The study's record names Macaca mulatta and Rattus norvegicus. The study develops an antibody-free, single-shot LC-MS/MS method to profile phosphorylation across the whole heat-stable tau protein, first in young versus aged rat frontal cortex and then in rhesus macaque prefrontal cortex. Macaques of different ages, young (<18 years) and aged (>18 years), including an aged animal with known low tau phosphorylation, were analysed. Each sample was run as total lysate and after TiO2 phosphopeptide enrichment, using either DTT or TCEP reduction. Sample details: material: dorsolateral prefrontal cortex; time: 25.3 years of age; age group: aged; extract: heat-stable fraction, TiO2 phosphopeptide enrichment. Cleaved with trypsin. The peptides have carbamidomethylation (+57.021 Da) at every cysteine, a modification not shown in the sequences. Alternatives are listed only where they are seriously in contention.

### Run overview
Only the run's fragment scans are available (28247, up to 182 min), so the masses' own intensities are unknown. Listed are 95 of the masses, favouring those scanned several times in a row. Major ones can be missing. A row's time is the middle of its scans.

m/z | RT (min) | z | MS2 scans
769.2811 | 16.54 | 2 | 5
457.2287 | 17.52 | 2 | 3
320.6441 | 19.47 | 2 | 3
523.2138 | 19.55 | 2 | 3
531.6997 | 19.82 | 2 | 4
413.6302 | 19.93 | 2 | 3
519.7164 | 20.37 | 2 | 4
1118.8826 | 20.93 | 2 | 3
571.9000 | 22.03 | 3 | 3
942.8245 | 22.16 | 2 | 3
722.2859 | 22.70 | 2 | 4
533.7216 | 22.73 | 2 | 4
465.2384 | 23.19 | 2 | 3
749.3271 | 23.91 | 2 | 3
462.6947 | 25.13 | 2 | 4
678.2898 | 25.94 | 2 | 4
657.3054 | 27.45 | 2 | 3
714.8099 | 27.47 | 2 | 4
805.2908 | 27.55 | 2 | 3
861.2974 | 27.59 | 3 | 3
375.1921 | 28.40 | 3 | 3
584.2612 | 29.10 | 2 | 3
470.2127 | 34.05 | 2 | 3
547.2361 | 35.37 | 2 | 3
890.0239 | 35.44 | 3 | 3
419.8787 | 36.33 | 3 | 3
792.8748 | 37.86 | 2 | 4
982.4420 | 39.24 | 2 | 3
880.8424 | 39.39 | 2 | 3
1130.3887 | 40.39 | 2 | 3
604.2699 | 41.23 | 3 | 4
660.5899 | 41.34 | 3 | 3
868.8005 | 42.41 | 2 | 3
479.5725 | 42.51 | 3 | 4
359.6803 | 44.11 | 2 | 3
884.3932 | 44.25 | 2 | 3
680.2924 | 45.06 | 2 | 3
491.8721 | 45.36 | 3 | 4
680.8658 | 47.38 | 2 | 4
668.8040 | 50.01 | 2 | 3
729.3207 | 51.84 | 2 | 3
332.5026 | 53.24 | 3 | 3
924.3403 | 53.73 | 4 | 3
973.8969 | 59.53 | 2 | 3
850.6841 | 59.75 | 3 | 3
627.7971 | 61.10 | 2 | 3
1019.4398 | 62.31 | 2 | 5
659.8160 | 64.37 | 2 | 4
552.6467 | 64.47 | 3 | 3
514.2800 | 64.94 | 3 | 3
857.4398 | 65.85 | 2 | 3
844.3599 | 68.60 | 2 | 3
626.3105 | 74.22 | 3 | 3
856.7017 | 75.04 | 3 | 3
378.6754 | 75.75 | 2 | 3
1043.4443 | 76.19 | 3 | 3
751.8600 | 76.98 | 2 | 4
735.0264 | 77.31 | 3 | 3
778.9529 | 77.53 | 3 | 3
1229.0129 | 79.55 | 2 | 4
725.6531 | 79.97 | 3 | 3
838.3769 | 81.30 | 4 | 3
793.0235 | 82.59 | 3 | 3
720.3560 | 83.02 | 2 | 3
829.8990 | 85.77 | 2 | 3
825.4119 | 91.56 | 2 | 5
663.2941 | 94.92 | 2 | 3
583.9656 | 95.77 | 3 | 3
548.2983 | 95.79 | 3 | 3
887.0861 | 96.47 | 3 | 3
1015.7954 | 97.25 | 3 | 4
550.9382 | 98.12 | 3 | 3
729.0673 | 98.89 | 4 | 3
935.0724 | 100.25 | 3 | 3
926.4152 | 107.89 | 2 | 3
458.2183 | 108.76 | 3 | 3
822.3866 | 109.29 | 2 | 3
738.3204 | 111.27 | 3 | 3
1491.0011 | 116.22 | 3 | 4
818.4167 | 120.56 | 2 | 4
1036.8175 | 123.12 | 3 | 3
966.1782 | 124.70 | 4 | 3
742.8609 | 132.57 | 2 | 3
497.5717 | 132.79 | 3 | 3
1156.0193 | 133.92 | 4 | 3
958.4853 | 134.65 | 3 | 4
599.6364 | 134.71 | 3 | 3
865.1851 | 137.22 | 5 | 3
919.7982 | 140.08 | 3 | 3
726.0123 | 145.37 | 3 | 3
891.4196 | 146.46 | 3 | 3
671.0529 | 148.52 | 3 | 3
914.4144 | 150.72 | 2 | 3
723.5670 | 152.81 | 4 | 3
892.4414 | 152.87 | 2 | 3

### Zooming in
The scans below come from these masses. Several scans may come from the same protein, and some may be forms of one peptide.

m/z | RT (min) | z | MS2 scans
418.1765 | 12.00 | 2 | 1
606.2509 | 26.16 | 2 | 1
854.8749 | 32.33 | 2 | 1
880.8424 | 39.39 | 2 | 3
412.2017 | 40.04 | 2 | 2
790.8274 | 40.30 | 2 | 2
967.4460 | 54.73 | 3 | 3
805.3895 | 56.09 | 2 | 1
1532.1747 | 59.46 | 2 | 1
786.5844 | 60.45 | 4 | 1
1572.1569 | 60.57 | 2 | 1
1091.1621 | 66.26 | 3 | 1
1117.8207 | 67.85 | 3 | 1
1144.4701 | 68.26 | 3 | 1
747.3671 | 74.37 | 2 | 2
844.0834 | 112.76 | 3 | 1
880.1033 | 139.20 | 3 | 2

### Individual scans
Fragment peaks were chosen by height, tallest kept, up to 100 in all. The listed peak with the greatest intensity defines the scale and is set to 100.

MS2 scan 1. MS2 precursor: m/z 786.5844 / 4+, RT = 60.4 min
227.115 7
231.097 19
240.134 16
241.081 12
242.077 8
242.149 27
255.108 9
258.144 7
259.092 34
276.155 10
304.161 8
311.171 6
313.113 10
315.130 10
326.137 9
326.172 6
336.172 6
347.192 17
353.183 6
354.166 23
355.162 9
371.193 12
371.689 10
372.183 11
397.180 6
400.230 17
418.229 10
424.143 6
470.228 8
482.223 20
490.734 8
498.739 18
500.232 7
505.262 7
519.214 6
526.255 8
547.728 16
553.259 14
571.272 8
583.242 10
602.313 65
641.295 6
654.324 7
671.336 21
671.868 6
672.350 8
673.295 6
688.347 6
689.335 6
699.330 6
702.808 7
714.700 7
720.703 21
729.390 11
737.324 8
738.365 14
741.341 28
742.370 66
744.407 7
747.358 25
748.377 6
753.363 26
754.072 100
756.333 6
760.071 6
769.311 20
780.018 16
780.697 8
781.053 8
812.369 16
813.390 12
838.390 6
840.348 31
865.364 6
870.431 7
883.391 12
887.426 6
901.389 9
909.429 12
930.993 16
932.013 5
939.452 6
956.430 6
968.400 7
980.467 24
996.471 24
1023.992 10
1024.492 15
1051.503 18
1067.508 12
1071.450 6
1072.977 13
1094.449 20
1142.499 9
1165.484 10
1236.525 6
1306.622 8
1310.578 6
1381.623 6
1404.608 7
Peaks accounted for: y2 = 276.155, y3 = 347.192, y4 = 418.229, y5 = 505.262, y6 = 602.313, y7 = 769.311, y8 = 840.348, y10 = 968.400, y31 4+ = 754.072, b2 = 259.092, b4 = 500.232, b5 = 571.272, y2-H2O = 258.144, y7-H3PO4 = 671.336, y7-H3PO4 2+ = 336.172, y8-H3PO4 = 742.370, y8-H3PO4 2+ = 371.689, y10-H3PO4 = 870.431, y11-H3PO4 2+ = 519.214, y12-H3PO4 = 1094.449, y12-H3PO4 2+ = 547.728, y13-H3PO4 = 1165.484, y13-H3PO4 2+ = 583.242, y16-H3PO4 = 1404.608, y16-H3PO4 2+ = 702.808, y23-H3PO4 2+ = 1072.977, b2-H2O = 241.081, b3-H2O = 354.166, b4-H2O = 482.223, b5-H2O = 553.259, a2 = 231.097, int(APA) = 240.134, int(LQ) = 242.149, int(APAA) = 311.171, int(ELQ-H2O) = 353.183, int(PAAD) = 355.162, int(ELQ) = 371.193
Candidate: EELQANGSAPAADKEEPAAAGS[Phospho]GAAS[Phospho]PSAAEK at M+1
Est. probability: 99%
From: Myristoylated alanine-rich C-kinase substrate (MARCKS, A0A1D5Q102)

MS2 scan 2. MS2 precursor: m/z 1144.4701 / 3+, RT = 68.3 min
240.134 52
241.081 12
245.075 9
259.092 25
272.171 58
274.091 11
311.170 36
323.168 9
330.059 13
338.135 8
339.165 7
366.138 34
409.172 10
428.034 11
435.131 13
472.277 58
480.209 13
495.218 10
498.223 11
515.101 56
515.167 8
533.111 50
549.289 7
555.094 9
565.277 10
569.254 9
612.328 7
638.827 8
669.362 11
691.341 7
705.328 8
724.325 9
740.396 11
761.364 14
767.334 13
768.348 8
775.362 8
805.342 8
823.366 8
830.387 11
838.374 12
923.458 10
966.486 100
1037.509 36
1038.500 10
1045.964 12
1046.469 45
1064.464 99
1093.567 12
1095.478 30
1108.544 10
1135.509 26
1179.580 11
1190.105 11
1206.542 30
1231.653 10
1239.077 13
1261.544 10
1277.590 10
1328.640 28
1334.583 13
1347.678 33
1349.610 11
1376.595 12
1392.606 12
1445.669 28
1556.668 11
Peaks accounted for: y4 = 472.277, y7 = 767.334, y8 = 838.374, y10 = 1064.464, y11 = 1135.509, y12 = 1206.542, y13 = 1277.590, y15 = 1445.669, b2 = 259.092, b5 = 498.223, b6 = 569.254, y6-H3PO4 = 612.328, y7-H3PO4 = 669.362, y8-H3PO4 = 740.396, y10-H3PO4 = 966.486, y10-H2O = 1046.469, y11-H3PO4 = 1037.509, y12-H3PO4 = 1108.544, y13-H3PO4 = 1179.580, y15-H3PO4 = 1347.678, b2-H2O = 241.081, b3-H2O = 338.135, b4-H2O = 409.172, b5-H2O = 480.209, b10-H3PO4 = 823.366, int(PAA) = 240.134, int(DE) = 245.075, int(PAAA) = 311.170
Candidate: EEPAAAGS[Phospho]GAAS[Phospho]PSAAEKDEPAAAAPEAGAS[Phospho]PVEK
Est. probability: 45%
Not ruled out: EEPAAAGSGAAS[Phospho]PS[Phospho]AAEKDEPAAAAPEAGAS[Phospho]PVEK, probability 30%; EEPAAAGS[Phospho]GAASPS[Phospho]AAEKDEPAAAAPEAGAS[Phospho]PVEK, probability 5%
Positional isomers that this scan does not fully resolve.
From: Myristoylated alanine-rich C-kinase substrate (MARCKS, A0A1D5Q102), if the peptide is right

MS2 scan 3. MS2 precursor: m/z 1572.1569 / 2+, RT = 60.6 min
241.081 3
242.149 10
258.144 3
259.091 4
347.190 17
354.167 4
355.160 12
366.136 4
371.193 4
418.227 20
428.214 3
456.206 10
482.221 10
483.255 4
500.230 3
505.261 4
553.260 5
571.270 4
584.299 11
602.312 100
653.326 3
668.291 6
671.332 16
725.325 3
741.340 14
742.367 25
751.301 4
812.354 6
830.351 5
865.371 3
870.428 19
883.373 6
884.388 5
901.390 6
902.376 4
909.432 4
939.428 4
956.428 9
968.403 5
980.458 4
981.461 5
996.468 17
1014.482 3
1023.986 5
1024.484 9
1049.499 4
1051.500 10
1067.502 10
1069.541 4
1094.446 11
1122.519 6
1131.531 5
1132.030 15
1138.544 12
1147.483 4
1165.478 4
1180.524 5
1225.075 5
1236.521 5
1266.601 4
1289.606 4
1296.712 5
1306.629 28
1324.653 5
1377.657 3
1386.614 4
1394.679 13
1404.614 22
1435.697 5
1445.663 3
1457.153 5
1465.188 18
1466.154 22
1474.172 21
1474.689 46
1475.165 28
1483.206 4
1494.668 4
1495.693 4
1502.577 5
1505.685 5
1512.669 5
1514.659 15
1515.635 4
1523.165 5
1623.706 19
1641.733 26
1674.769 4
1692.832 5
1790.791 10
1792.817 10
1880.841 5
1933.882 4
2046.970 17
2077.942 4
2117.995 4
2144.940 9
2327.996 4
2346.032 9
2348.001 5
Peaks accounted for: y3 = 347.190, y4 = 418.227, y5 = 505.261, y6 = 602.312, y10 = 968.403, y16 = 1502.577, b2 = 259.091, b4 = 500.230, b5 = 571.270, b8 = 830.351, b9 = 901.390, b15 = 1512.669, b16 = 1641.733, b19 = 1880.841, y2-H2O = 258.144, y6-H2O = 584.299, y7-H3PO4 = 671.332, y7-H2O = 751.301, y8-H3PO4 = 742.367, y10-H3PO4 = 870.428, y12-H3PO4 = 1094.446, y13-H3PO4 = 1165.478, y14-H3PO4 = 1236.521, y16-H3PO4 = 1404.614, y19-H3PO4 = 1790.791, y23-H3PO4 = 2144.940, y26-H3PO4 2+ = 1180.524, b2-H2O = 241.081, b3-H2O = 354.167, b4-H2O = 482.221, b5-H2O = 553.260, b6-H2O = 668.291, b9-H2O = 883.373, b12-H2O = 1122.519, b15-H2O = 1494.668, b16-H2O = 1623.706, b16-H2O 2+ = 812.354, b20-H2O = 1933.882, b22-H3PO4 = 2077.942, precursor-H3PO4 2+ = 1523.165, int(LQ) = 242.149, int(PAAD) = 355.160, int(ELQ) = 371.193, int(LQAN[Deamidated]) = 428.214, int(PSAAE) = 456.206, int(PAADK) = 483.255
Candidate: EELQAN[Deamidated]GSAPAADKEEPAAAGS[Phospho]GAAS[Phospho]PSAAEK
Est. probability: 90%
From: Myristoylated alanine-rich C-kinase substrate (MARCKS, A0A1D5Q102)

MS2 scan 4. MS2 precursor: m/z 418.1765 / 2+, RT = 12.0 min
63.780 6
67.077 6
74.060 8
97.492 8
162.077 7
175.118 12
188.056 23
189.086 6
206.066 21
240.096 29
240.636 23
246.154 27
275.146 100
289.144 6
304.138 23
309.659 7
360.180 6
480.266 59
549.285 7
Peaks accounted for: y1 = 175.118, y2 = 246.154, y4 = 480.266, y4 2+ = 240.636, b2 = 189.086, y5-H3PO4 = 549.285, y5-H3PO4 2+ = 275.146, a1 = 74.060
Candidate: TSS[Phospho]PHAR
Est. probability: 99%
From: Chondroitin sulfate proteoglycan 5 (CSPG5, F7BKT3)

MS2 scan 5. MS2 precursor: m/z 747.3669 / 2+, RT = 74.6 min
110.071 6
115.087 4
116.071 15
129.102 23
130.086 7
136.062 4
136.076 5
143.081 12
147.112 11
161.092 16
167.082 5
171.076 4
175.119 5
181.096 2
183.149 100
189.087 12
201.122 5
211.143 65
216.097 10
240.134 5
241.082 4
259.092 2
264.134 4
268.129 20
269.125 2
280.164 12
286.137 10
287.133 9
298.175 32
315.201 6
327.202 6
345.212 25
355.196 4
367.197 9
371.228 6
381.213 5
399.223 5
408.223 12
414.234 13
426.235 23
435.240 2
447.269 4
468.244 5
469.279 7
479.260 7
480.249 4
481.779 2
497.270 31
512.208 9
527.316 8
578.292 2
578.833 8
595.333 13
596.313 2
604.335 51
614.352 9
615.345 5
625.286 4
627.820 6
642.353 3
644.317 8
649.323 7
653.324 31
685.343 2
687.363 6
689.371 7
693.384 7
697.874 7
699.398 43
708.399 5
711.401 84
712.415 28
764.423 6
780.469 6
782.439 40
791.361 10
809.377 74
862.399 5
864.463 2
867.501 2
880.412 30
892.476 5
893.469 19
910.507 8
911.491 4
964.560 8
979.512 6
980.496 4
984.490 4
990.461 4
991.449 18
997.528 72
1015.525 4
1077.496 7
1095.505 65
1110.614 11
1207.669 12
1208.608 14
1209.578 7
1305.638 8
Peaks accounted for: y1 = 147.112, y3 = 345.212, y4 = 512.208, y5 = 625.286, y7 = 809.377, y8 = 880.412, y10 = 1095.505, y12 = 1305.638, y12 2+ = 653.324, b2 = 189.087, b3 = 286.137, b4 = 399.223, b7 = 685.343, y1-H2O = 129.102, y1-NH3 = 130.086, y3-H2O = 327.202, y4-H3PO4 = 414.234, y5-H3PO4 = 527.316, y6-H3PO4 = 614.352, y7-H3PO4 = 711.401, y7-H2O = 791.361, y8-H3PO4 = 782.439, y8-H2O = 862.399, y9-H3PO4 = 910.507, y9-H2O = 990.461, y9-NH3 = 991.449, y10-H3PO4 = 997.528, y10-H2O = 1077.496, y11-H3PO4 = 1110.614, y12-H3PO4 = 1207.669, y12-H3PO4 2+ = 604.335, y12-H2O 2+ = 644.317, b2-H2O = 171.076, b3-H2O = 268.129, b4-H2O = 381.213, b5-H2O = 468.244, a2 = 161.092, a4 = 371.228, int(PL-CO) = 183.149, int(LS) = 201.122, int(PL) = 211.143, int(SQ) = 216.097, int(SQA-H2O) = 269.125, int(PLS-H2O) = 280.164, int(SQA) = 287.133, int(PLS) = 298.175, int(PLSQ) = 426.235, int(PLSQA) = 497.270
Candidate: STPLSQAPSLS[Phospho]PTK
Est. probability: 99%
From: Muscular LMNA interacting protein (MLIP, F7EI76)

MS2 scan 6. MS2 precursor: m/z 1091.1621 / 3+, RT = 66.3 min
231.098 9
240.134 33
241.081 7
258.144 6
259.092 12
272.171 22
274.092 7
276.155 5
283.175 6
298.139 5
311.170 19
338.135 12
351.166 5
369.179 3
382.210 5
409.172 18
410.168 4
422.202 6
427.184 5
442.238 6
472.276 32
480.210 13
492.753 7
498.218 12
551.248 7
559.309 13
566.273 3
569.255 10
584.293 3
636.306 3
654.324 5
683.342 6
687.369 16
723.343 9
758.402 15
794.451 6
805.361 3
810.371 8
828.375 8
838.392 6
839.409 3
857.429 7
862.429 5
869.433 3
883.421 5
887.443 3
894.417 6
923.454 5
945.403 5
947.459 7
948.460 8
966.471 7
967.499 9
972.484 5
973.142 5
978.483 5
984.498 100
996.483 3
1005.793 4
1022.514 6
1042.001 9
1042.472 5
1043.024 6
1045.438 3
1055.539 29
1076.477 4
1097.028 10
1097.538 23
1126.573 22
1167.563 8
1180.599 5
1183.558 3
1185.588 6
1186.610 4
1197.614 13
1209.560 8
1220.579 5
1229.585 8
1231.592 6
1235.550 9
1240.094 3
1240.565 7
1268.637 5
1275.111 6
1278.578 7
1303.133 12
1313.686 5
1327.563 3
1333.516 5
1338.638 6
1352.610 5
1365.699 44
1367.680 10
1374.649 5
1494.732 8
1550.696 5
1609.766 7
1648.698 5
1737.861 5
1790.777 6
Peaks accounted for: y2 = 276.155, y4 = 472.276, y5 = 559.309, y7 = 687.369, y8 = 758.402, y9 = 887.443, y10 = 984.498, y10 2+ = 492.753, y11 = 1055.539, y12 = 1126.573, y13 = 1197.614, y14 = 1268.637, y15 = 1365.699, y16 = 1494.732, y17 = 1609.766, y18 = 1737.861, y18 2+ = 869.433, y23 2+ = 1097.028, b2 = 259.092, b4 = 427.184, b5 = 498.218, b6 = 569.255, y2-H2O = 258.144, y21-NH3 2+ = 996.483, y30-H3PO4 2+ = 1338.638, b2-H2O = 241.081, b3-H2O = 338.135, b4-H2O = 409.172, b5-H2O = 480.210, b6-H2O = 551.248, a2 = 231.098, int(PAA) = 240.134, int(EPA) = 298.139, int(PAAA) = 311.170, int(EPAA) = 369.179, int(PAAAA) = 382.210, y23 2+ iso1 = 1097.538
Candidate: EEPAAAGSGAAS[Phospho]PSAAEKDEPAAAAPEAGASPVEK
Est. probability: 65%
Not ruled out: EEPAAAGS[Phospho]GAASPSAAEKDEPAAAAPEAGASPVEK, probability 30%
Positional isomers that this scan does not fully resolve.
From: Myristoylated alanine-rich C-kinase substrate (MARCKS, A0A1D5Q102)

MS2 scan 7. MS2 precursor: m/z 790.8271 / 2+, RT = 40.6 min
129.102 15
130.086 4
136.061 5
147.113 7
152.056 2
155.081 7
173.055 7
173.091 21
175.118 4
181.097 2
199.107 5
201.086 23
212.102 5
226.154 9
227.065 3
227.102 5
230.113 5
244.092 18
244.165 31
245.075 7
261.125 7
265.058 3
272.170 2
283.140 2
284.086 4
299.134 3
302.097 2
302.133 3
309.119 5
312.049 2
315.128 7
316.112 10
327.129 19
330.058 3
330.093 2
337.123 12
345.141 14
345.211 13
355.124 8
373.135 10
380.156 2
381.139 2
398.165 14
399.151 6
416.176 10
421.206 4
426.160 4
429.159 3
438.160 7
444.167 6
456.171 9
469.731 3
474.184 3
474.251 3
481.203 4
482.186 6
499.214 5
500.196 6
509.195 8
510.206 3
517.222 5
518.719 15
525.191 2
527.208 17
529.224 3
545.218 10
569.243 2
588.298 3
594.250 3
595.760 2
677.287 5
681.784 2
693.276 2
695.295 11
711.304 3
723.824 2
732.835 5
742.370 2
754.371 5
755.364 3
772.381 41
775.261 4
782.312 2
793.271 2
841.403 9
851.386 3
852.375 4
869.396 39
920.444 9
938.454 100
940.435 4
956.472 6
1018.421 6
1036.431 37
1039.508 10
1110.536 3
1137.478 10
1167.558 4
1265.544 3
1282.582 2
Peaks accounted for: y1 = 147.113, y2 = 244.165, y3 = 345.211, y4 = 474.251, y5 = 588.298, y7 = 772.381, y9 = 1036.431, y9 2+ = 518.719, y10 = 1137.478, y10 2+ = 569.243, y12 = 1265.544, b2 = 201.086, b3 = 316.112, b4 = 373.135, b5 = 444.167, b6 = 545.218, y1-H2O = 129.102, y1-NH3 = 130.086, y2-H2O = 226.154, y7-H2O = 754.371, y8-H3PO4 = 841.403, y8-H3PO4 2+ = 421.206, y9-H3PO4 = 938.454, y9-H2O = 1018.421, y9-H3PO4 2+ = 469.731, y9-NH3 2+ = 510.206, y10-H3PO4 = 1039.508, y11-H3PO4 = 1110.536, y11-H2O 2+ = 595.760, y12-H3PO4 = 1167.558, y13-H3PO4 = 1282.582, y13-H2O 2+ = 681.784, b4-H2O = 355.124, b5-H2O = 426.160, b6-H2O = 527.208, a2 = 173.091, a4 = 345.141, a5 = 416.176, a6 = 517.222, precursor-NH3 2+ = 782.312, int(DG) = 173.055, int(TP-H2O) = 181.097, int(TP) = 199.107, int(GAT-H2O) = 212.102, int(ED-H2O) = 227.065, int(GAT) = 230.113, int(NE) = 244.092, int(ED) = 245.075, int(PS[Phospho]) = 265.058, int(EDG-H2O) = 284.086, int(PSN) = 299.134, int(EDG) = 302.097, int(PSNET) = 529.224
Candidate: AEDGATPS[Phospho]PSNETPK
Est. probability: 99%
From: Myristoylated alanine-rich C-kinase substrate (MARCKS, A0A1D5Q102)

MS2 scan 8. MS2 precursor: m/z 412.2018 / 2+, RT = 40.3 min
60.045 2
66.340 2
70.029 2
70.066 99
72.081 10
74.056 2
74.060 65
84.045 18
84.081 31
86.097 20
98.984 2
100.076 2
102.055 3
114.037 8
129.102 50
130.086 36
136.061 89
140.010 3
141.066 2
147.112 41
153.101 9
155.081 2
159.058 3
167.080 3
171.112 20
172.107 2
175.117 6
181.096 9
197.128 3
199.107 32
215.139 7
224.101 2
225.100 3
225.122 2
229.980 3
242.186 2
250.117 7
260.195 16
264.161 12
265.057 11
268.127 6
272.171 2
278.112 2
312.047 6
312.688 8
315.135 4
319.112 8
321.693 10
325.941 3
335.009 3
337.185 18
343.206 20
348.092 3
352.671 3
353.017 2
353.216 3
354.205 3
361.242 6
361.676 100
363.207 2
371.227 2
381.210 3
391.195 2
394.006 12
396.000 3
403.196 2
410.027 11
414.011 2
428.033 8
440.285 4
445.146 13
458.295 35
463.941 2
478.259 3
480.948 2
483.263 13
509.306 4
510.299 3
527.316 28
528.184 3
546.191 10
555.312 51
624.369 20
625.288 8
Peaks accounted for: y1 = 147.112, y2 = 260.195, y3 = 361.242, y4 = 458.295, y5 = 625.288, y6 2+ = 361.676, b2 = 199.107, y1-H2O = 129.102, y1-NH3 = 130.086, y2-H2O = 242.186, y4-H2O = 440.285, y5-H3PO4 = 527.316, y5-H3PO4 2+ = 264.161, y6-H3PO4 = 624.369, y6-H3PO4 2+ = 312.688, y6-H2O 2+ = 352.671, b2-H2O = 181.096, b3-H3PO4 = 268.127, b3-H2O = 348.092, b4-H2O = 445.146, b5-H2O = 546.191, a1 = 74.060, a2 = 171.112, precursor-H3PO4 2+ = 363.207, precursor-H2O 2+ = 403.196, int(TL-H2O) = 197.128, int(TL) = 215.139, int(PS[Phospho]) = 265.057, immonium P = 70.066, immonium K-NH3 = 84.081, immonium L/I = 86.097
Candidate: TPS[Phospho]PTLK
Est. probability: 99%
From: Muscular LMNA interacting protein (MLIP, F7EI76)

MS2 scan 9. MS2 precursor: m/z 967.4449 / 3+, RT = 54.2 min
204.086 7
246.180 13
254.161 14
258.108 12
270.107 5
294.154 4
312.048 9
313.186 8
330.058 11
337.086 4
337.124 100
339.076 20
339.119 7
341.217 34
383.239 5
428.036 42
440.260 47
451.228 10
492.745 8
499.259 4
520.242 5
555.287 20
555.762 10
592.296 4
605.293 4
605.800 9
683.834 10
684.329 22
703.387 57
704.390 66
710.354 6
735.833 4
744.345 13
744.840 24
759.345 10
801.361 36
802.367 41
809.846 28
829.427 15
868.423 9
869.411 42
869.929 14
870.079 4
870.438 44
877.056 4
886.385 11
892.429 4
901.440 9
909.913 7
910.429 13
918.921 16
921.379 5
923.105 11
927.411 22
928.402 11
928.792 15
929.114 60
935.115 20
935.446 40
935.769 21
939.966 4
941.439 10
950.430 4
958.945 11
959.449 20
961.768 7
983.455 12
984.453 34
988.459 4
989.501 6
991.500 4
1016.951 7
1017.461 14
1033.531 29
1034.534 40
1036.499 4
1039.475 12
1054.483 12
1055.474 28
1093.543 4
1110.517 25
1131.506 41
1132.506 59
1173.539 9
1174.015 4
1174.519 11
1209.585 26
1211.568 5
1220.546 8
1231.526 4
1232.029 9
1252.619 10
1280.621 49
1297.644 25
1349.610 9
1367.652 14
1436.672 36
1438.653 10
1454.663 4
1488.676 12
Peaks accounted for: y2 = 246.180, y3 = 383.239, y4 = 440.260, y5 = 555.287, y6 = 684.329, y8 = 869.411, y9 = 983.455, y10 = 1054.483, b3 = 258.108, b11 = 1039.475, b11 2+ = 520.242, b12 = 1110.517, b12 2+ = 555.762, b13 = 1209.585, b13 2+ = 605.293, b14 = 1280.621, b15 = 1367.652, b16 = 1454.663, b20 2+ = 959.449, b10-H2O = 950.430, b16-H2O = 1436.672, a14 = 1252.619, precursor-NH3 3+ = 961.768, int(GHV) = 294.154, int(AAVA) = 313.186
Candidate: GEAAAERPGEAAVASSPS[Phospho]KANGQEN[Deamidated]GHVK
Est. probability: 90%
From: Myristoylated alanine-rich C-kinase substrate (MARCKS, A0A1D5Q102)

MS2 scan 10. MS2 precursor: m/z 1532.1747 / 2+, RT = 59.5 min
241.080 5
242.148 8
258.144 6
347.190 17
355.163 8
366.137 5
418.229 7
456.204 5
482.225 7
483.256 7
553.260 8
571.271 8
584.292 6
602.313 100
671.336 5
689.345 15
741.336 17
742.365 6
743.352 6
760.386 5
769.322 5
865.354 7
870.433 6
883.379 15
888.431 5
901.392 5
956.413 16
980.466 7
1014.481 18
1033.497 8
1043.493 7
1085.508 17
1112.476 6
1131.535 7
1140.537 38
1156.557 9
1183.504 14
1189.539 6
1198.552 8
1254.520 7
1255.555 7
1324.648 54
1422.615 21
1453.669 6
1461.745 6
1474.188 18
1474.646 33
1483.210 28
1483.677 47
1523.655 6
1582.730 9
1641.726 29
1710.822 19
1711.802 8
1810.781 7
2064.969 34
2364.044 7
Against scan 3, this peptide measures about 79.96 Da lighter. Recurring here: scan 3's b5, b9, b16, y3, y4 and y6. Moved by the same mass: scan 3's y10 to 888.431, y16 to 1422.615.
Peaks accounted for: y3 = 347.190, y4 = 418.229, y6 = 602.313, y7 = 689.345, y8 = 760.386, y10 = 888.431, y12 = 1112.476, y13 = 1183.504, y14 = 1254.520, y16 = 1422.615, y26 2+ = 1189.539, b5 = 571.271, b9 = 901.392, b12 = 1140.537, b13 = 1255.555, b16 = 1641.726, y2-H2O = 258.144, y6-H2O = 584.292, y7-H2O = 671.336, y8-H2O = 742.365, y8-NH3 = 743.352, y10-H2O = 870.433, y12-H3PO4 = 1014.481, y13-H3PO4 = 1085.508, y14-H3PO4 = 1156.557, y16-H3PO4 = 1324.648, y17-H3PO4 = 1453.669, y18-H3PO4 = 1582.730, y19-H3PO4 = 1710.822, y23-H3PO4 = 2064.969, b2-H2O = 241.080, b4-H2O = 482.225, b5-H2O = 553.260, b9-H2O = 883.379, b26-H3PO4 = 2364.044, precursor-H3PO4 2+ = 1483.210, precursor-NH3 2+ = 1523.655, int(LQ) = 242.148, int(PAAD) = 355.163, int(PAADK) = 483.256
Candidate: EELQAN[Deamidated]GSAPAADKEEPAAAGS[Phospho]GAASPSAAEK
Est. probability: 90%
From: Myristoylated alanine-rich C-kinase substrate (MARCKS, A0A1D5Q102)

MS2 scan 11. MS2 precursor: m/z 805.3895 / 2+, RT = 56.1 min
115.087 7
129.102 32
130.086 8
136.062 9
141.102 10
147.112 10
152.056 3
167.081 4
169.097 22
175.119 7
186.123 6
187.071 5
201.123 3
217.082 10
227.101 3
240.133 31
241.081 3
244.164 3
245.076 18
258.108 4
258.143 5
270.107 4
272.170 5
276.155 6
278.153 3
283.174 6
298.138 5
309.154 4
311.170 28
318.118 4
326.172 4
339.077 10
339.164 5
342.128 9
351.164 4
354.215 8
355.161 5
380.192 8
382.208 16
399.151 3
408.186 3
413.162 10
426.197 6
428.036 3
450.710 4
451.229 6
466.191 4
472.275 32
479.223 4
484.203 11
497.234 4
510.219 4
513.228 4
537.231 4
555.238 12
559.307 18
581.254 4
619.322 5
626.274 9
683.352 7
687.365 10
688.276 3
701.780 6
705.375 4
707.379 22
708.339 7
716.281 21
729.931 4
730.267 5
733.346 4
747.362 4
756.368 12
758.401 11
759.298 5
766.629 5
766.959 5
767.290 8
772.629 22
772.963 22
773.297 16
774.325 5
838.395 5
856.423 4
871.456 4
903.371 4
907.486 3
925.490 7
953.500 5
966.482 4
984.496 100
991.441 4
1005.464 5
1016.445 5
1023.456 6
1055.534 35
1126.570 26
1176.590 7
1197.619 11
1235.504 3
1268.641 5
Peaks accounted for: y1 = 147.112, y2 = 276.155, y4 = 472.275, y5 = 559.307, y7 = 687.365, y8 = 758.401, y10 = 984.496, y11 = 1055.534, y12 = 1126.570, y14 = 1268.641, y15 2+ = 683.352, b2 = 245.076, b3 = 342.128, b4 = 413.162, b5 = 484.203, b6 = 555.238, b7 = 626.274, y1-H2O = 129.102, y1-NH3 = 130.086, y2-H2O = 258.143, y10-H2O = 966.482, b5-H2O = 466.191, b6-H2O = 537.231, a2 = 217.082, int(PAA) = 240.133, int(EAG) = 258.108, int(EPA) = 298.138, int(PAAA) = 311.170, int(PVE) = 326.172, int(PEAG) = 355.161, int(PAAAA) = 382.208, int(PEAGA) = 426.197, int(PEAGAS) = 513.228
Candidate: DEPAAAAPEAGASPVEK
Est. probability: 99%
From: Myristoylated alanine-rich C-kinase substrate (MARCKS, A0A1D5Q102)

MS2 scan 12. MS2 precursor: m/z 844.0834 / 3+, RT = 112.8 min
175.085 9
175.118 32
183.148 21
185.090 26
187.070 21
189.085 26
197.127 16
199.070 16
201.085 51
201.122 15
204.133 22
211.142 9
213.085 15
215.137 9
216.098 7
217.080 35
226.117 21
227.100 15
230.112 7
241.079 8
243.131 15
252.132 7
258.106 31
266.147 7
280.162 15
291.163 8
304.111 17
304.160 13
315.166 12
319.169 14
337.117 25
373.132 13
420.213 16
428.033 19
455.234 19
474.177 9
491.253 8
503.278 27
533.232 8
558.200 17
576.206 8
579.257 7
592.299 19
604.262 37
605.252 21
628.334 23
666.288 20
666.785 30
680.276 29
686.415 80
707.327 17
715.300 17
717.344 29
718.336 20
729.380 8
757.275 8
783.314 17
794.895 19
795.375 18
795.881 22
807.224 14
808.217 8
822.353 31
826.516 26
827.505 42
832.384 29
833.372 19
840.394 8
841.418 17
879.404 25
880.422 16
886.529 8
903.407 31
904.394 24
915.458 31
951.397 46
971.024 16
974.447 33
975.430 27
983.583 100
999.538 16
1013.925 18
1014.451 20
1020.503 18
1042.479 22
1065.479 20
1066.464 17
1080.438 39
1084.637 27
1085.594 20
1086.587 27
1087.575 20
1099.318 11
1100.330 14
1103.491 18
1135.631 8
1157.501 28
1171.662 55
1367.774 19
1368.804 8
Peaks accounted for: y1 = 175.118, y6 = 686.415, y8 = 886.529, y9 = 983.583, y10 = 1084.637, y11 = 1171.662, y13 = 1367.774, b2 = 217.080, b3 = 304.111, b12 2+ = 680.276, y18-H3PO4 2+ = 971.024, b2-H2O = 199.070, b4-H2O = 373.132, b5-H2O = 474.177, b10-H3PO4 2+ = 533.232, a2 = 189.085
Candidate: SESSTPNHRS[Phospho]PVSTPSLPISLTR
Est. probability: 80%
Not ruled out: SESST[Phospho]PNHRSPVSTPSLPISLTR, probability 5%
Positional isomers that this scan does not fully resolve.
From: Muscular LMNA interacting protein (MLIP, F7EI76)

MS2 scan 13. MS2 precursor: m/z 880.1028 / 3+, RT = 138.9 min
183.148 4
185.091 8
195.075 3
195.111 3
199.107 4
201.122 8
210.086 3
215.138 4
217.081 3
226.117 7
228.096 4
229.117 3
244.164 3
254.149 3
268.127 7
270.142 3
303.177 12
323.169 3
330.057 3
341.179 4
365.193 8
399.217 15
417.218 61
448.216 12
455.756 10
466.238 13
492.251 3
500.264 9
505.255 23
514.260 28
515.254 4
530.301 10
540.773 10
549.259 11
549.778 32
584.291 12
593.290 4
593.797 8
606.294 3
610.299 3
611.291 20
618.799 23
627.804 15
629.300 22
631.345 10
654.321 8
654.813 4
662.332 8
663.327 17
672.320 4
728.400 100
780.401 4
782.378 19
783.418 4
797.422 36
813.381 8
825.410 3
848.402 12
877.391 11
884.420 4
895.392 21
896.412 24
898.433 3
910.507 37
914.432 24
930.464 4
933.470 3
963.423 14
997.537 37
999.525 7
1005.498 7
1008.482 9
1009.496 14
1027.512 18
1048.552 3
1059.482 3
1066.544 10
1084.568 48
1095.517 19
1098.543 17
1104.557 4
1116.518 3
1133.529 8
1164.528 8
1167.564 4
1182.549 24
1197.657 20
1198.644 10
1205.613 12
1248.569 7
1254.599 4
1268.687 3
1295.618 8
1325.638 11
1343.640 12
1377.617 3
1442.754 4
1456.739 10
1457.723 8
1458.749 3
Peaks accounted for: y2 = 303.177, y3 = 417.218, y4 = 530.301, y5 = 631.345, y6 = 728.400, y7 = 895.392, y8 = 1008.482, y9 = 1095.517, y10 = 1182.549, y11 = 1295.618, y19 2+ = 1005.498, b3 = 365.193, b4 = 466.238, b5 = 629.300, b7 = 813.381, b8 = 914.432, b9 = 1027.512, b9 2+ = 514.260, b10 = 1098.543, b10 2+ = 549.778, b11 2+ = 593.290, b13 = 1343.640, b13 2+ = 672.320, b14 = 1456.739, y7-H3PO4 = 797.422, y7-H2O = 877.391, y7-H3PO4 2+ = 399.217, y8-H3PO4 = 910.507, y8-H3PO4 2+ = 455.756, y9-H3PO4 = 997.537, y10-H3PO4 = 1084.568, y10-H2O = 1164.528, y11-H3PO4 = 1197.657, y12-H3PO4 = 1268.687, y14-H3PO4 = 1442.754, b5-H2O = 611.291, b8-H2O = 896.412, b9-H2O = 1009.496, b9-H2O 2+ = 505.255, b10-H2O 2+ = 540.773, b11-H2O = 1167.564, b11-H2O 2+ = 584.291, b12-H2O = 1254.599, b12-H2O 2+ = 627.804, b13-H2O = 1325.638, b13-H2O 2+ = 663.327, a9 = 999.525, int(PS) = 185.091, int(PT) = 199.107, int(LS) = 201.122, int(TL) = 215.138, int(IHTY) = 515.254
Candidate: NIHTYPSTLASSALSSLS[Phospho]PTINQR
Est. probability: 99%
From: Muscular LMNA interacting protein (MLIP, F7EI76)

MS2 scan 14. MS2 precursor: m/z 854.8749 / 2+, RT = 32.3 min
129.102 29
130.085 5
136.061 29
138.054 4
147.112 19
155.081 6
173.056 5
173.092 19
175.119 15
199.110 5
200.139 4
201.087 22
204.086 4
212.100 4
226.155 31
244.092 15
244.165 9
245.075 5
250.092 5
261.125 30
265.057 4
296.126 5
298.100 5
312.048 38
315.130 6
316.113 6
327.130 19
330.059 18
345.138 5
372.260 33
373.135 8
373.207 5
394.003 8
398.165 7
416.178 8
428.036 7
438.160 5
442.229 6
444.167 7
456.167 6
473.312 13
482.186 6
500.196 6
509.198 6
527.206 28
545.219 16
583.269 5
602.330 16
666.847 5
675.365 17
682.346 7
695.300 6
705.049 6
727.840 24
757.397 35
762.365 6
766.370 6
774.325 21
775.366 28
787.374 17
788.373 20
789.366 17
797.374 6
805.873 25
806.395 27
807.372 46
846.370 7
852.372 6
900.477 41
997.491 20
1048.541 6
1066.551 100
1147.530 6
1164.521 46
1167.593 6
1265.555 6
Against scan 7, the neutral mass is about 128.10 Da heavier. Recurring here: that scan's b2, b3, b4, b5, b6 and y1. Moved by the same mass: scan 7's y2 to 372.260 (y3 here), y3 to 473.312 (y4 here), y7 to 900.477 (y8 here), y9 to 1164.521 (y10 here), y10 to 1265.555 (y11 here).
Peaks accounted for: y1 = 147.112, y3 = 372.260, y4 = 473.312, y8 = 900.477, y10 = 1164.521, y11 = 1265.555, b2 = 201.087, b3 = 316.113, b4 = 373.135, b5 = 444.167, b6 = 545.219, y1-H2O = 129.102, y1-NH3 = 130.085, y8-NH3 2+ = 442.229, y10-H3PO4 = 1066.551, y11-H3PO4 = 1167.593, b3-H2O = 298.100, b6-H2O = 527.206, a2 = 173.092, a4 = 345.138, a5 = 416.178, precursor-H3PO4 2+ = 805.873, precursor-NH3 2+ = 846.370, int(DGA) = 244.092
Candidate: AEDGATPS[Phospho]PSNETPKK
Est. probability: 98%
From: Myristoylated alanine-rich C-kinase substrate (MARCKS, A0A1D5Q102)

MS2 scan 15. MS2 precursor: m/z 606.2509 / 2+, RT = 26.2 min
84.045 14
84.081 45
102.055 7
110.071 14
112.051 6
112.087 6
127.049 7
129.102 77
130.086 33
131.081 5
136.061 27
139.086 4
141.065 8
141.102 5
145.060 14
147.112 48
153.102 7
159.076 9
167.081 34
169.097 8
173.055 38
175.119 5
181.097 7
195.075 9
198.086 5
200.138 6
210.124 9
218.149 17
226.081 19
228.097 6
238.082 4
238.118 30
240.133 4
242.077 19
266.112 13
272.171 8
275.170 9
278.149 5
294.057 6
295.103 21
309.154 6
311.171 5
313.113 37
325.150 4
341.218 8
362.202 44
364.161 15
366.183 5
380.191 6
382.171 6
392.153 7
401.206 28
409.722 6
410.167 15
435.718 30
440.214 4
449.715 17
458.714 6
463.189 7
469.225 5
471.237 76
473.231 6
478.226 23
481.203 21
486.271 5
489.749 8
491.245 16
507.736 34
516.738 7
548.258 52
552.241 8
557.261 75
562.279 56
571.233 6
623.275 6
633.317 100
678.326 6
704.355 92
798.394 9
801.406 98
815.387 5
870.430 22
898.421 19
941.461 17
Peaks accounted for: y1 = 147.112, y2 = 218.149, y3 = 275.170, y4 = 362.202, y5 = 491.245, y6 = 562.279, y7 = 633.317, y8 = 704.355, y9 = 801.406, y9 2+ = 401.206, b2 = 173.055, y1-H2O = 129.102, y1-NH3 = 130.086, y2-H2O = 200.138, y5-H2O = 473.231, y10-H3PO4 = 870.430, y10-H3PO4 2+ = 435.718, y11-H3PO4 = 941.461, y11-H3PO4 2+ = 471.237, b3-H2O = 226.081, b4-H3PO4 = 313.113, b5-H3PO4 = 410.167, b6-H3PO4 = 481.203, b7-H3PO4 = 552.241, b8-H3PO4 = 623.275, a2 = 145.060, precursor-H3PO4 2+ = 557.261, int(PA-CO) = 141.102, int(PA) = 169.097, int(PAA) = 240.133, int(PAAA) = 311.171, int(PAAAE) = 440.214, immonium E-H2O = 84.045, immonium K-NH3 = 84.081, immonium E = 102.055
Candidate: GDAS[Phospho]PAAAESGAK
Est. probability: 99%
From: Myristoylated alanine-rich C-kinase substrate (MARCKS, A0A1D5Q102)

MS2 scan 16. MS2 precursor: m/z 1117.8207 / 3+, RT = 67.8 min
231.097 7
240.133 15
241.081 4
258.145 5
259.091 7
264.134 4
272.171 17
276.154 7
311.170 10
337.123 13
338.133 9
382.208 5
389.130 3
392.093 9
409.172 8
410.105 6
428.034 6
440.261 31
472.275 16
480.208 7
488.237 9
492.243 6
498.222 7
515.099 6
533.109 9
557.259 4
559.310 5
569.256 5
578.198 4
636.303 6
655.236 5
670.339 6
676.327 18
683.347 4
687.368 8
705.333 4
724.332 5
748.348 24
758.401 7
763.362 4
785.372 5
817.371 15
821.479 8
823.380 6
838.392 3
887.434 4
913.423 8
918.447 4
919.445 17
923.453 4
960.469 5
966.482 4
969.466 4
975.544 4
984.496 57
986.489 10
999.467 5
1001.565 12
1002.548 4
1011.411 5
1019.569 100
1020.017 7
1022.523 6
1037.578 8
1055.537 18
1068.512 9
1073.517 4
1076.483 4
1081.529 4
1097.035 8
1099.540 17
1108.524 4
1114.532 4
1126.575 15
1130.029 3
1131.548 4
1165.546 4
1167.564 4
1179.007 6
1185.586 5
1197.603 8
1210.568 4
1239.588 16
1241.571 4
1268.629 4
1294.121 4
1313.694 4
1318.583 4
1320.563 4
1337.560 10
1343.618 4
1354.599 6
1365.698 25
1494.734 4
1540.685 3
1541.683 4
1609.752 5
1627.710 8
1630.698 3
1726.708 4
Compared with scan 11, the neutral mass is about 1741.68 Da heavier. The peaks in common include that scan's y5, y7, y8, y10, y11, y12, y14 and y15 2+.
Peaks accounted for: y2 = 276.154, y4 = 472.275, y5 = 559.310, y7 = 687.368, y8 = 758.401, y9 = 887.434, y10 = 984.496, y11 = 1055.537, y12 = 1126.575, y13 = 1197.603, y14 = 1268.629, y15 = 1365.698, y15 2+ = 683.347, y16 = 1494.734, y17 = 1609.752, y20 2+ = 969.466, y23 2+ = 1097.035, b2 = 259.091, b5 = 498.222, b6 = 569.256, y2-H2O = 258.145, y7-NH3 = 670.339, y10-H2O = 966.482, y20-H2O 2+ = 960.469, y24-H3PO4 2+ = 1131.548, y28-H2O 2+ = 1354.599, b2-H2O = 241.081, b3-H2O = 338.133, b4-H2O = 409.172, b5-H2O = 480.208, a2 = 231.097, int(PAA) = 240.133, int(PAAA) = 311.170, int(PAAAA) = 382.208
Candidate: EEPAAAGS[Phospho]GAAS[Phospho]PSAAEKDEPAAAAPEAGASPVEK
Est. probability: 98%
From: Myristoylated alanine-rich C-kinase substrate (MARCKS, A0A1D5Q102)

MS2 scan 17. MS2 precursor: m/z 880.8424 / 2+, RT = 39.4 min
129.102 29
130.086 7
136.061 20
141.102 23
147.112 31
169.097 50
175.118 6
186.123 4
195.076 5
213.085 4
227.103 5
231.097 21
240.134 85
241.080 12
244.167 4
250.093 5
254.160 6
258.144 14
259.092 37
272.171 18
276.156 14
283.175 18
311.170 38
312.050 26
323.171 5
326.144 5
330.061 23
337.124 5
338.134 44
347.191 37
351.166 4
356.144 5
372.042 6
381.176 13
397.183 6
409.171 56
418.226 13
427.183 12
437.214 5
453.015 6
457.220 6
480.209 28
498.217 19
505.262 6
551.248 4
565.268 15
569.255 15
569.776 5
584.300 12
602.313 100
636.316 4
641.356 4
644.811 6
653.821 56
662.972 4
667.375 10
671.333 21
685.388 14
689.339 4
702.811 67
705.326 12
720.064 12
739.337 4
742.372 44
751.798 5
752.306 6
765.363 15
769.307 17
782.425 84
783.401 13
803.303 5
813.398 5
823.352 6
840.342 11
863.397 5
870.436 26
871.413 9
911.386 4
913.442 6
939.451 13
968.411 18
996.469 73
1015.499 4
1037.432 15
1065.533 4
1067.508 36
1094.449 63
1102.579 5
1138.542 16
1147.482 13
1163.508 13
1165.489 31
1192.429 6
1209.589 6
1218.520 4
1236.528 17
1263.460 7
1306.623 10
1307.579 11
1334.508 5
Compared with scan 16, this peptide measures about 1590.77 Da lighter. The peaks in common include that scan's b2, b5, b6 and y2.
Peaks accounted for: y1 = 147.112, y2 = 276.156, y3 = 347.191, y4 = 418.226, y5 = 505.262, y6 = 602.313, y7 = 769.307, y8 = 840.342, y9 = 911.386, y10 = 968.411, y12 = 1192.429, y13 = 1263.460, y14 = 1334.508, y16 2+ = 751.798, b2 = 259.092, b3 = 356.144, b4 = 427.183, b5 = 498.217, b6 = 569.255, y1-H2O = 129.102, y1-NH3 = 130.086, y2-H2O = 258.144, y6-H2O = 584.300, y7-H3PO4 = 671.333, y8-H3PO4 = 742.372, y9-H3PO4 = 813.398, y10-H3PO4 = 870.436, y11-H3PO4 = 1037.432, y12-H3PO4 = 1094.449, y13-H3PO4 = 1165.489, y14-H3PO4 = 1236.528, y15-H3PO4 = 1307.579, y16-H3PO4 2+ = 702.811, b2-H2O = 241.080, b3-H2O = 338.134, b4-H2O = 409.171, b5-H2O = 480.209, b6-H2O = 551.248, b10-H3PO4 = 823.352, a2 = 231.097, int(PA-CO) = 141.102, int(PA) = 169.097, int(EP) = 227.103, int(PAA) = 240.134, int(PAAA) = 311.170, y16 2+ iso1 = 752.306
Candidate: EEPAAAGS[Phospho]GAAS[Phospho]PSAAEK
Est. probability: 99%
From: Myristoylated alanine-rich C-kinase substrate (MARCKS, A0A1D5Q102)

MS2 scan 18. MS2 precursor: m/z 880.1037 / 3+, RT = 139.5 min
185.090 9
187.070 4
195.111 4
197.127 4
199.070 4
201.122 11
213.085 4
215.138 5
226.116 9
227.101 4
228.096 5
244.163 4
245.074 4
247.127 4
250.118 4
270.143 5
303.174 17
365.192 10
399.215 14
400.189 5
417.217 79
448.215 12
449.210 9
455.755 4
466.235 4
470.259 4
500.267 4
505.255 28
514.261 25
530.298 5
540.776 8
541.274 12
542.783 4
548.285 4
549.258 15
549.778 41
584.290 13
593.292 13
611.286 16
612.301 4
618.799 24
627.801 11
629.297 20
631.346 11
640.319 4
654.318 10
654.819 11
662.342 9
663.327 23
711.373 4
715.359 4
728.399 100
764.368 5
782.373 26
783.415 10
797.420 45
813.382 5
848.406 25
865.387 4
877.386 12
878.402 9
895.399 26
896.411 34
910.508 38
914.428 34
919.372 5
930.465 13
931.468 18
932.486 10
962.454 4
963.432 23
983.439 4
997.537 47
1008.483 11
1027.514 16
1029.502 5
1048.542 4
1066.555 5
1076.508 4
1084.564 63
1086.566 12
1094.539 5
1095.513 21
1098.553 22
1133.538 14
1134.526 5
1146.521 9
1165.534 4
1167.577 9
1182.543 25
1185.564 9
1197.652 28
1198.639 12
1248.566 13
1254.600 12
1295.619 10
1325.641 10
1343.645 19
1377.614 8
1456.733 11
Same precursor as scan 13. Shared peaks include that scan's y4, y5, y6, y7, y8, y9, y10 and y11.
Peaks accounted for: y2 = 303.174, y3 = 417.217, y4 = 530.298, y5 = 631.346, y6 = 728.399, y7 = 895.399, y8 = 1008.483, y9 = 1095.513, y10 = 1182.543, y11 = 1295.619, b3 = 365.192, b4 = 466.235, b5 = 629.297, b7 = 813.382, b8 = 914.428, b9 = 1027.514, b9 2+ = 514.261, b10 = 1098.553, b10 2+ = 549.778, b11 = 1185.564, b11 2+ = 593.292, b13 = 1343.645, b14 = 1456.733, y3-NH3 = 400.189, y6-NH3 = 711.373, y7-H3PO4 = 797.420, y7-H2O = 877.386, y7-H3PO4 2+ = 399.215, y8-H3PO4 = 910.508, y8-H3PO4 2+ = 455.755, y9-H3PO4 = 997.537, y10-H3PO4 = 1084.564, y10-H3PO4 2+ = 542.783, y11-H3PO4 = 1197.652, b4-NH3 = 449.210, b5-H2O = 611.286, b8-H2O = 896.411, b9-H2O 2+ = 505.255, b10-H2O 2+ = 540.776, b11-H2O = 1167.577, b11-H2O 2+ = 584.290, b12-H2O = 1254.600, b12-H2O 2+ = 627.801, b13-H2O = 1325.641, b13-H2O 2+ = 663.327, int(PS) = 185.090, int(TL-H2O) = 197.127, int(LS) = 201.122, int(TL) = 215.138, int(PSTLA) = 470.259
Candidate: NIHTYPSTLASSALSSLS[Phospho]PTINQR
Est. probability: 99%
From: Muscular LMNA interacting protein (MLIP, F7EI76)

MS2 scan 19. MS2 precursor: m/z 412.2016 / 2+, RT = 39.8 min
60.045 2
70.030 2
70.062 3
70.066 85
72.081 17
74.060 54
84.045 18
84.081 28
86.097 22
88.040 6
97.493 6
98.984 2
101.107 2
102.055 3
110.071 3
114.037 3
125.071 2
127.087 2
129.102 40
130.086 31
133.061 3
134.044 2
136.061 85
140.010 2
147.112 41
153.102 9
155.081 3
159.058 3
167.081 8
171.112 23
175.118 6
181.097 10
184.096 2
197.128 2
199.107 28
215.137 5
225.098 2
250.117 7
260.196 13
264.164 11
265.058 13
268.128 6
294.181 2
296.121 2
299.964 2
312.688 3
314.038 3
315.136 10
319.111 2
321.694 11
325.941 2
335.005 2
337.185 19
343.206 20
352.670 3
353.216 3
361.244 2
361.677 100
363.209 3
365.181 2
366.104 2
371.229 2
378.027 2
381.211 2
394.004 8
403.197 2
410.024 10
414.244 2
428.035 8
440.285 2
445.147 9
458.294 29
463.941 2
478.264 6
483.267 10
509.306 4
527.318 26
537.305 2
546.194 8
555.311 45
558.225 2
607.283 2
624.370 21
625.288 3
The same precursor as scan 8. Shared peaks include that scan's b2, y1, y2, y3, y4, y5 and y6 2+.
Peaks accounted for: y1 = 147.112, y2 = 260.196, y3 = 361.244, y4 = 458.294, y5 = 625.288, y6 2+ = 361.677, b2 = 199.107, b3 = 366.104, y1-H2O = 129.102, y1-NH3 = 130.086, y4-H2O = 440.285, y5-H3PO4 = 527.318, y5-H2O = 607.283, y5-H3PO4 2+ = 264.164, y6-H3PO4 = 624.370, y6-H3PO4 2+ = 312.688, y6-H2O 2+ = 352.670, b2-H2O = 181.097, b3-H3PO4 = 268.128, b4-H3PO4 = 365.181, b4-H2O = 445.147, b5-H2O = 546.194, a1 = 74.060, a2 = 171.112, precursor-H3PO4 2+ = 363.209, precursor-H2O 2+ = 403.197, int(TL-H2O) = 197.128, int(TL) = 215.137, int(PS[Phospho]) = 265.058, immonium P = 70.066, immonium K-NH3 = 84.081, immonium L/I = 86.097, immonium K = 101.107
Candidate: TPS[Phospho]PTLK
Est. probability: 99%
From: Muscular LMNA interacting protein (MLIP, F7EI76)

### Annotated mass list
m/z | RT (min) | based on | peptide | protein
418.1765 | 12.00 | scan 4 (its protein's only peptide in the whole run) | TSS[Phospho]PHAR | CSPG5 (rests on one peptide)
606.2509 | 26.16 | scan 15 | GDAS[Phospho]PAAAESGAK | MARCKS
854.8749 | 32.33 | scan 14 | AEDGATPS[Phospho]PSNETPKK | MARCKS
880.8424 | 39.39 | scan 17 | EEPAAAGS[Phospho]GAAS[Phospho]PSAAEK | MARCKS
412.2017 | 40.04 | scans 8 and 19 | TPS[Phospho]PTLK | MLIP
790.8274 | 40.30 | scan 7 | AEDGATPS[Phospho]PSNETPK | MARCKS
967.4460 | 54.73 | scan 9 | GEAAAERPGEAAVASSPS[Phospho]KANGQEN[Deamidated]GHVK | MARCKS
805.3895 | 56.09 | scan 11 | DEPAAAAPEAGASPVEK | MARCKS
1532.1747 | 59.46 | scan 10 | EELQAN[Deamidated]GSAPAADKEEPAAAGS[Phospho]GAASPSAAEK | MARCKS
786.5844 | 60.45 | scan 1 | EELQANGSAPAADKEEPAAAGS[Phospho]GAAS[Phospho]PSAAEK at M+1 | MARCKS
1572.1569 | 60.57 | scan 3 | EELQAN[Deamidated]GSAPAADKEEPAAAGS[Phospho]GAAS[Phospho]PSAAEK | MARCKS
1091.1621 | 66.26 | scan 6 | EEPAAAGSGAAS[Phospho]PSAAEKDEPAAAAPEAGASPVEK (site uncertain) | MARCKS
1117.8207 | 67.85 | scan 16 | EEPAAAGS[Phospho]GAAS[Phospho]PSAAEKDEPAAAAPEAGASPVEK | MARCKS
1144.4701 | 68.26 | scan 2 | EEPAAAGS[Phospho]GAAS[Phospho]PSAAEKDEPAAAAPEAGAS[Phospho]PVEK (only a guess) | MARCKS, if the peptide is right
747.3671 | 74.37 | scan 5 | STPLSQAPSLS[Phospho]PTK | MLIP
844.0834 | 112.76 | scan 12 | SESSTPNHRS[Phospho]PVSTPSLPISLTR (site uncertain) | MLIP
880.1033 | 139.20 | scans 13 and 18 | NIHTYPSTLASSALSSLS[Phospho]PTINQR | MLIP

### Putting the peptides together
- Scans 1, 3, 6, 7, 9, 10, 11, 14, 15, 16 and 17: 8 peptides of Myristoylated alanine-rich C-kinase substrate (MARCKS, A0A1D5Q102). These scans cover residues 12-40, 43-104 and 137-152 of its 331 residues. Scan 2 may belong here too.
- Scans 5, 8, 12, 13, 18 and 19: 4 peptides of Muscular LMNA interacting protein (MLIP, F7EI76). These scans cover residues 499-512, 526-532, 578-601 and 695-717 of its 992 residues.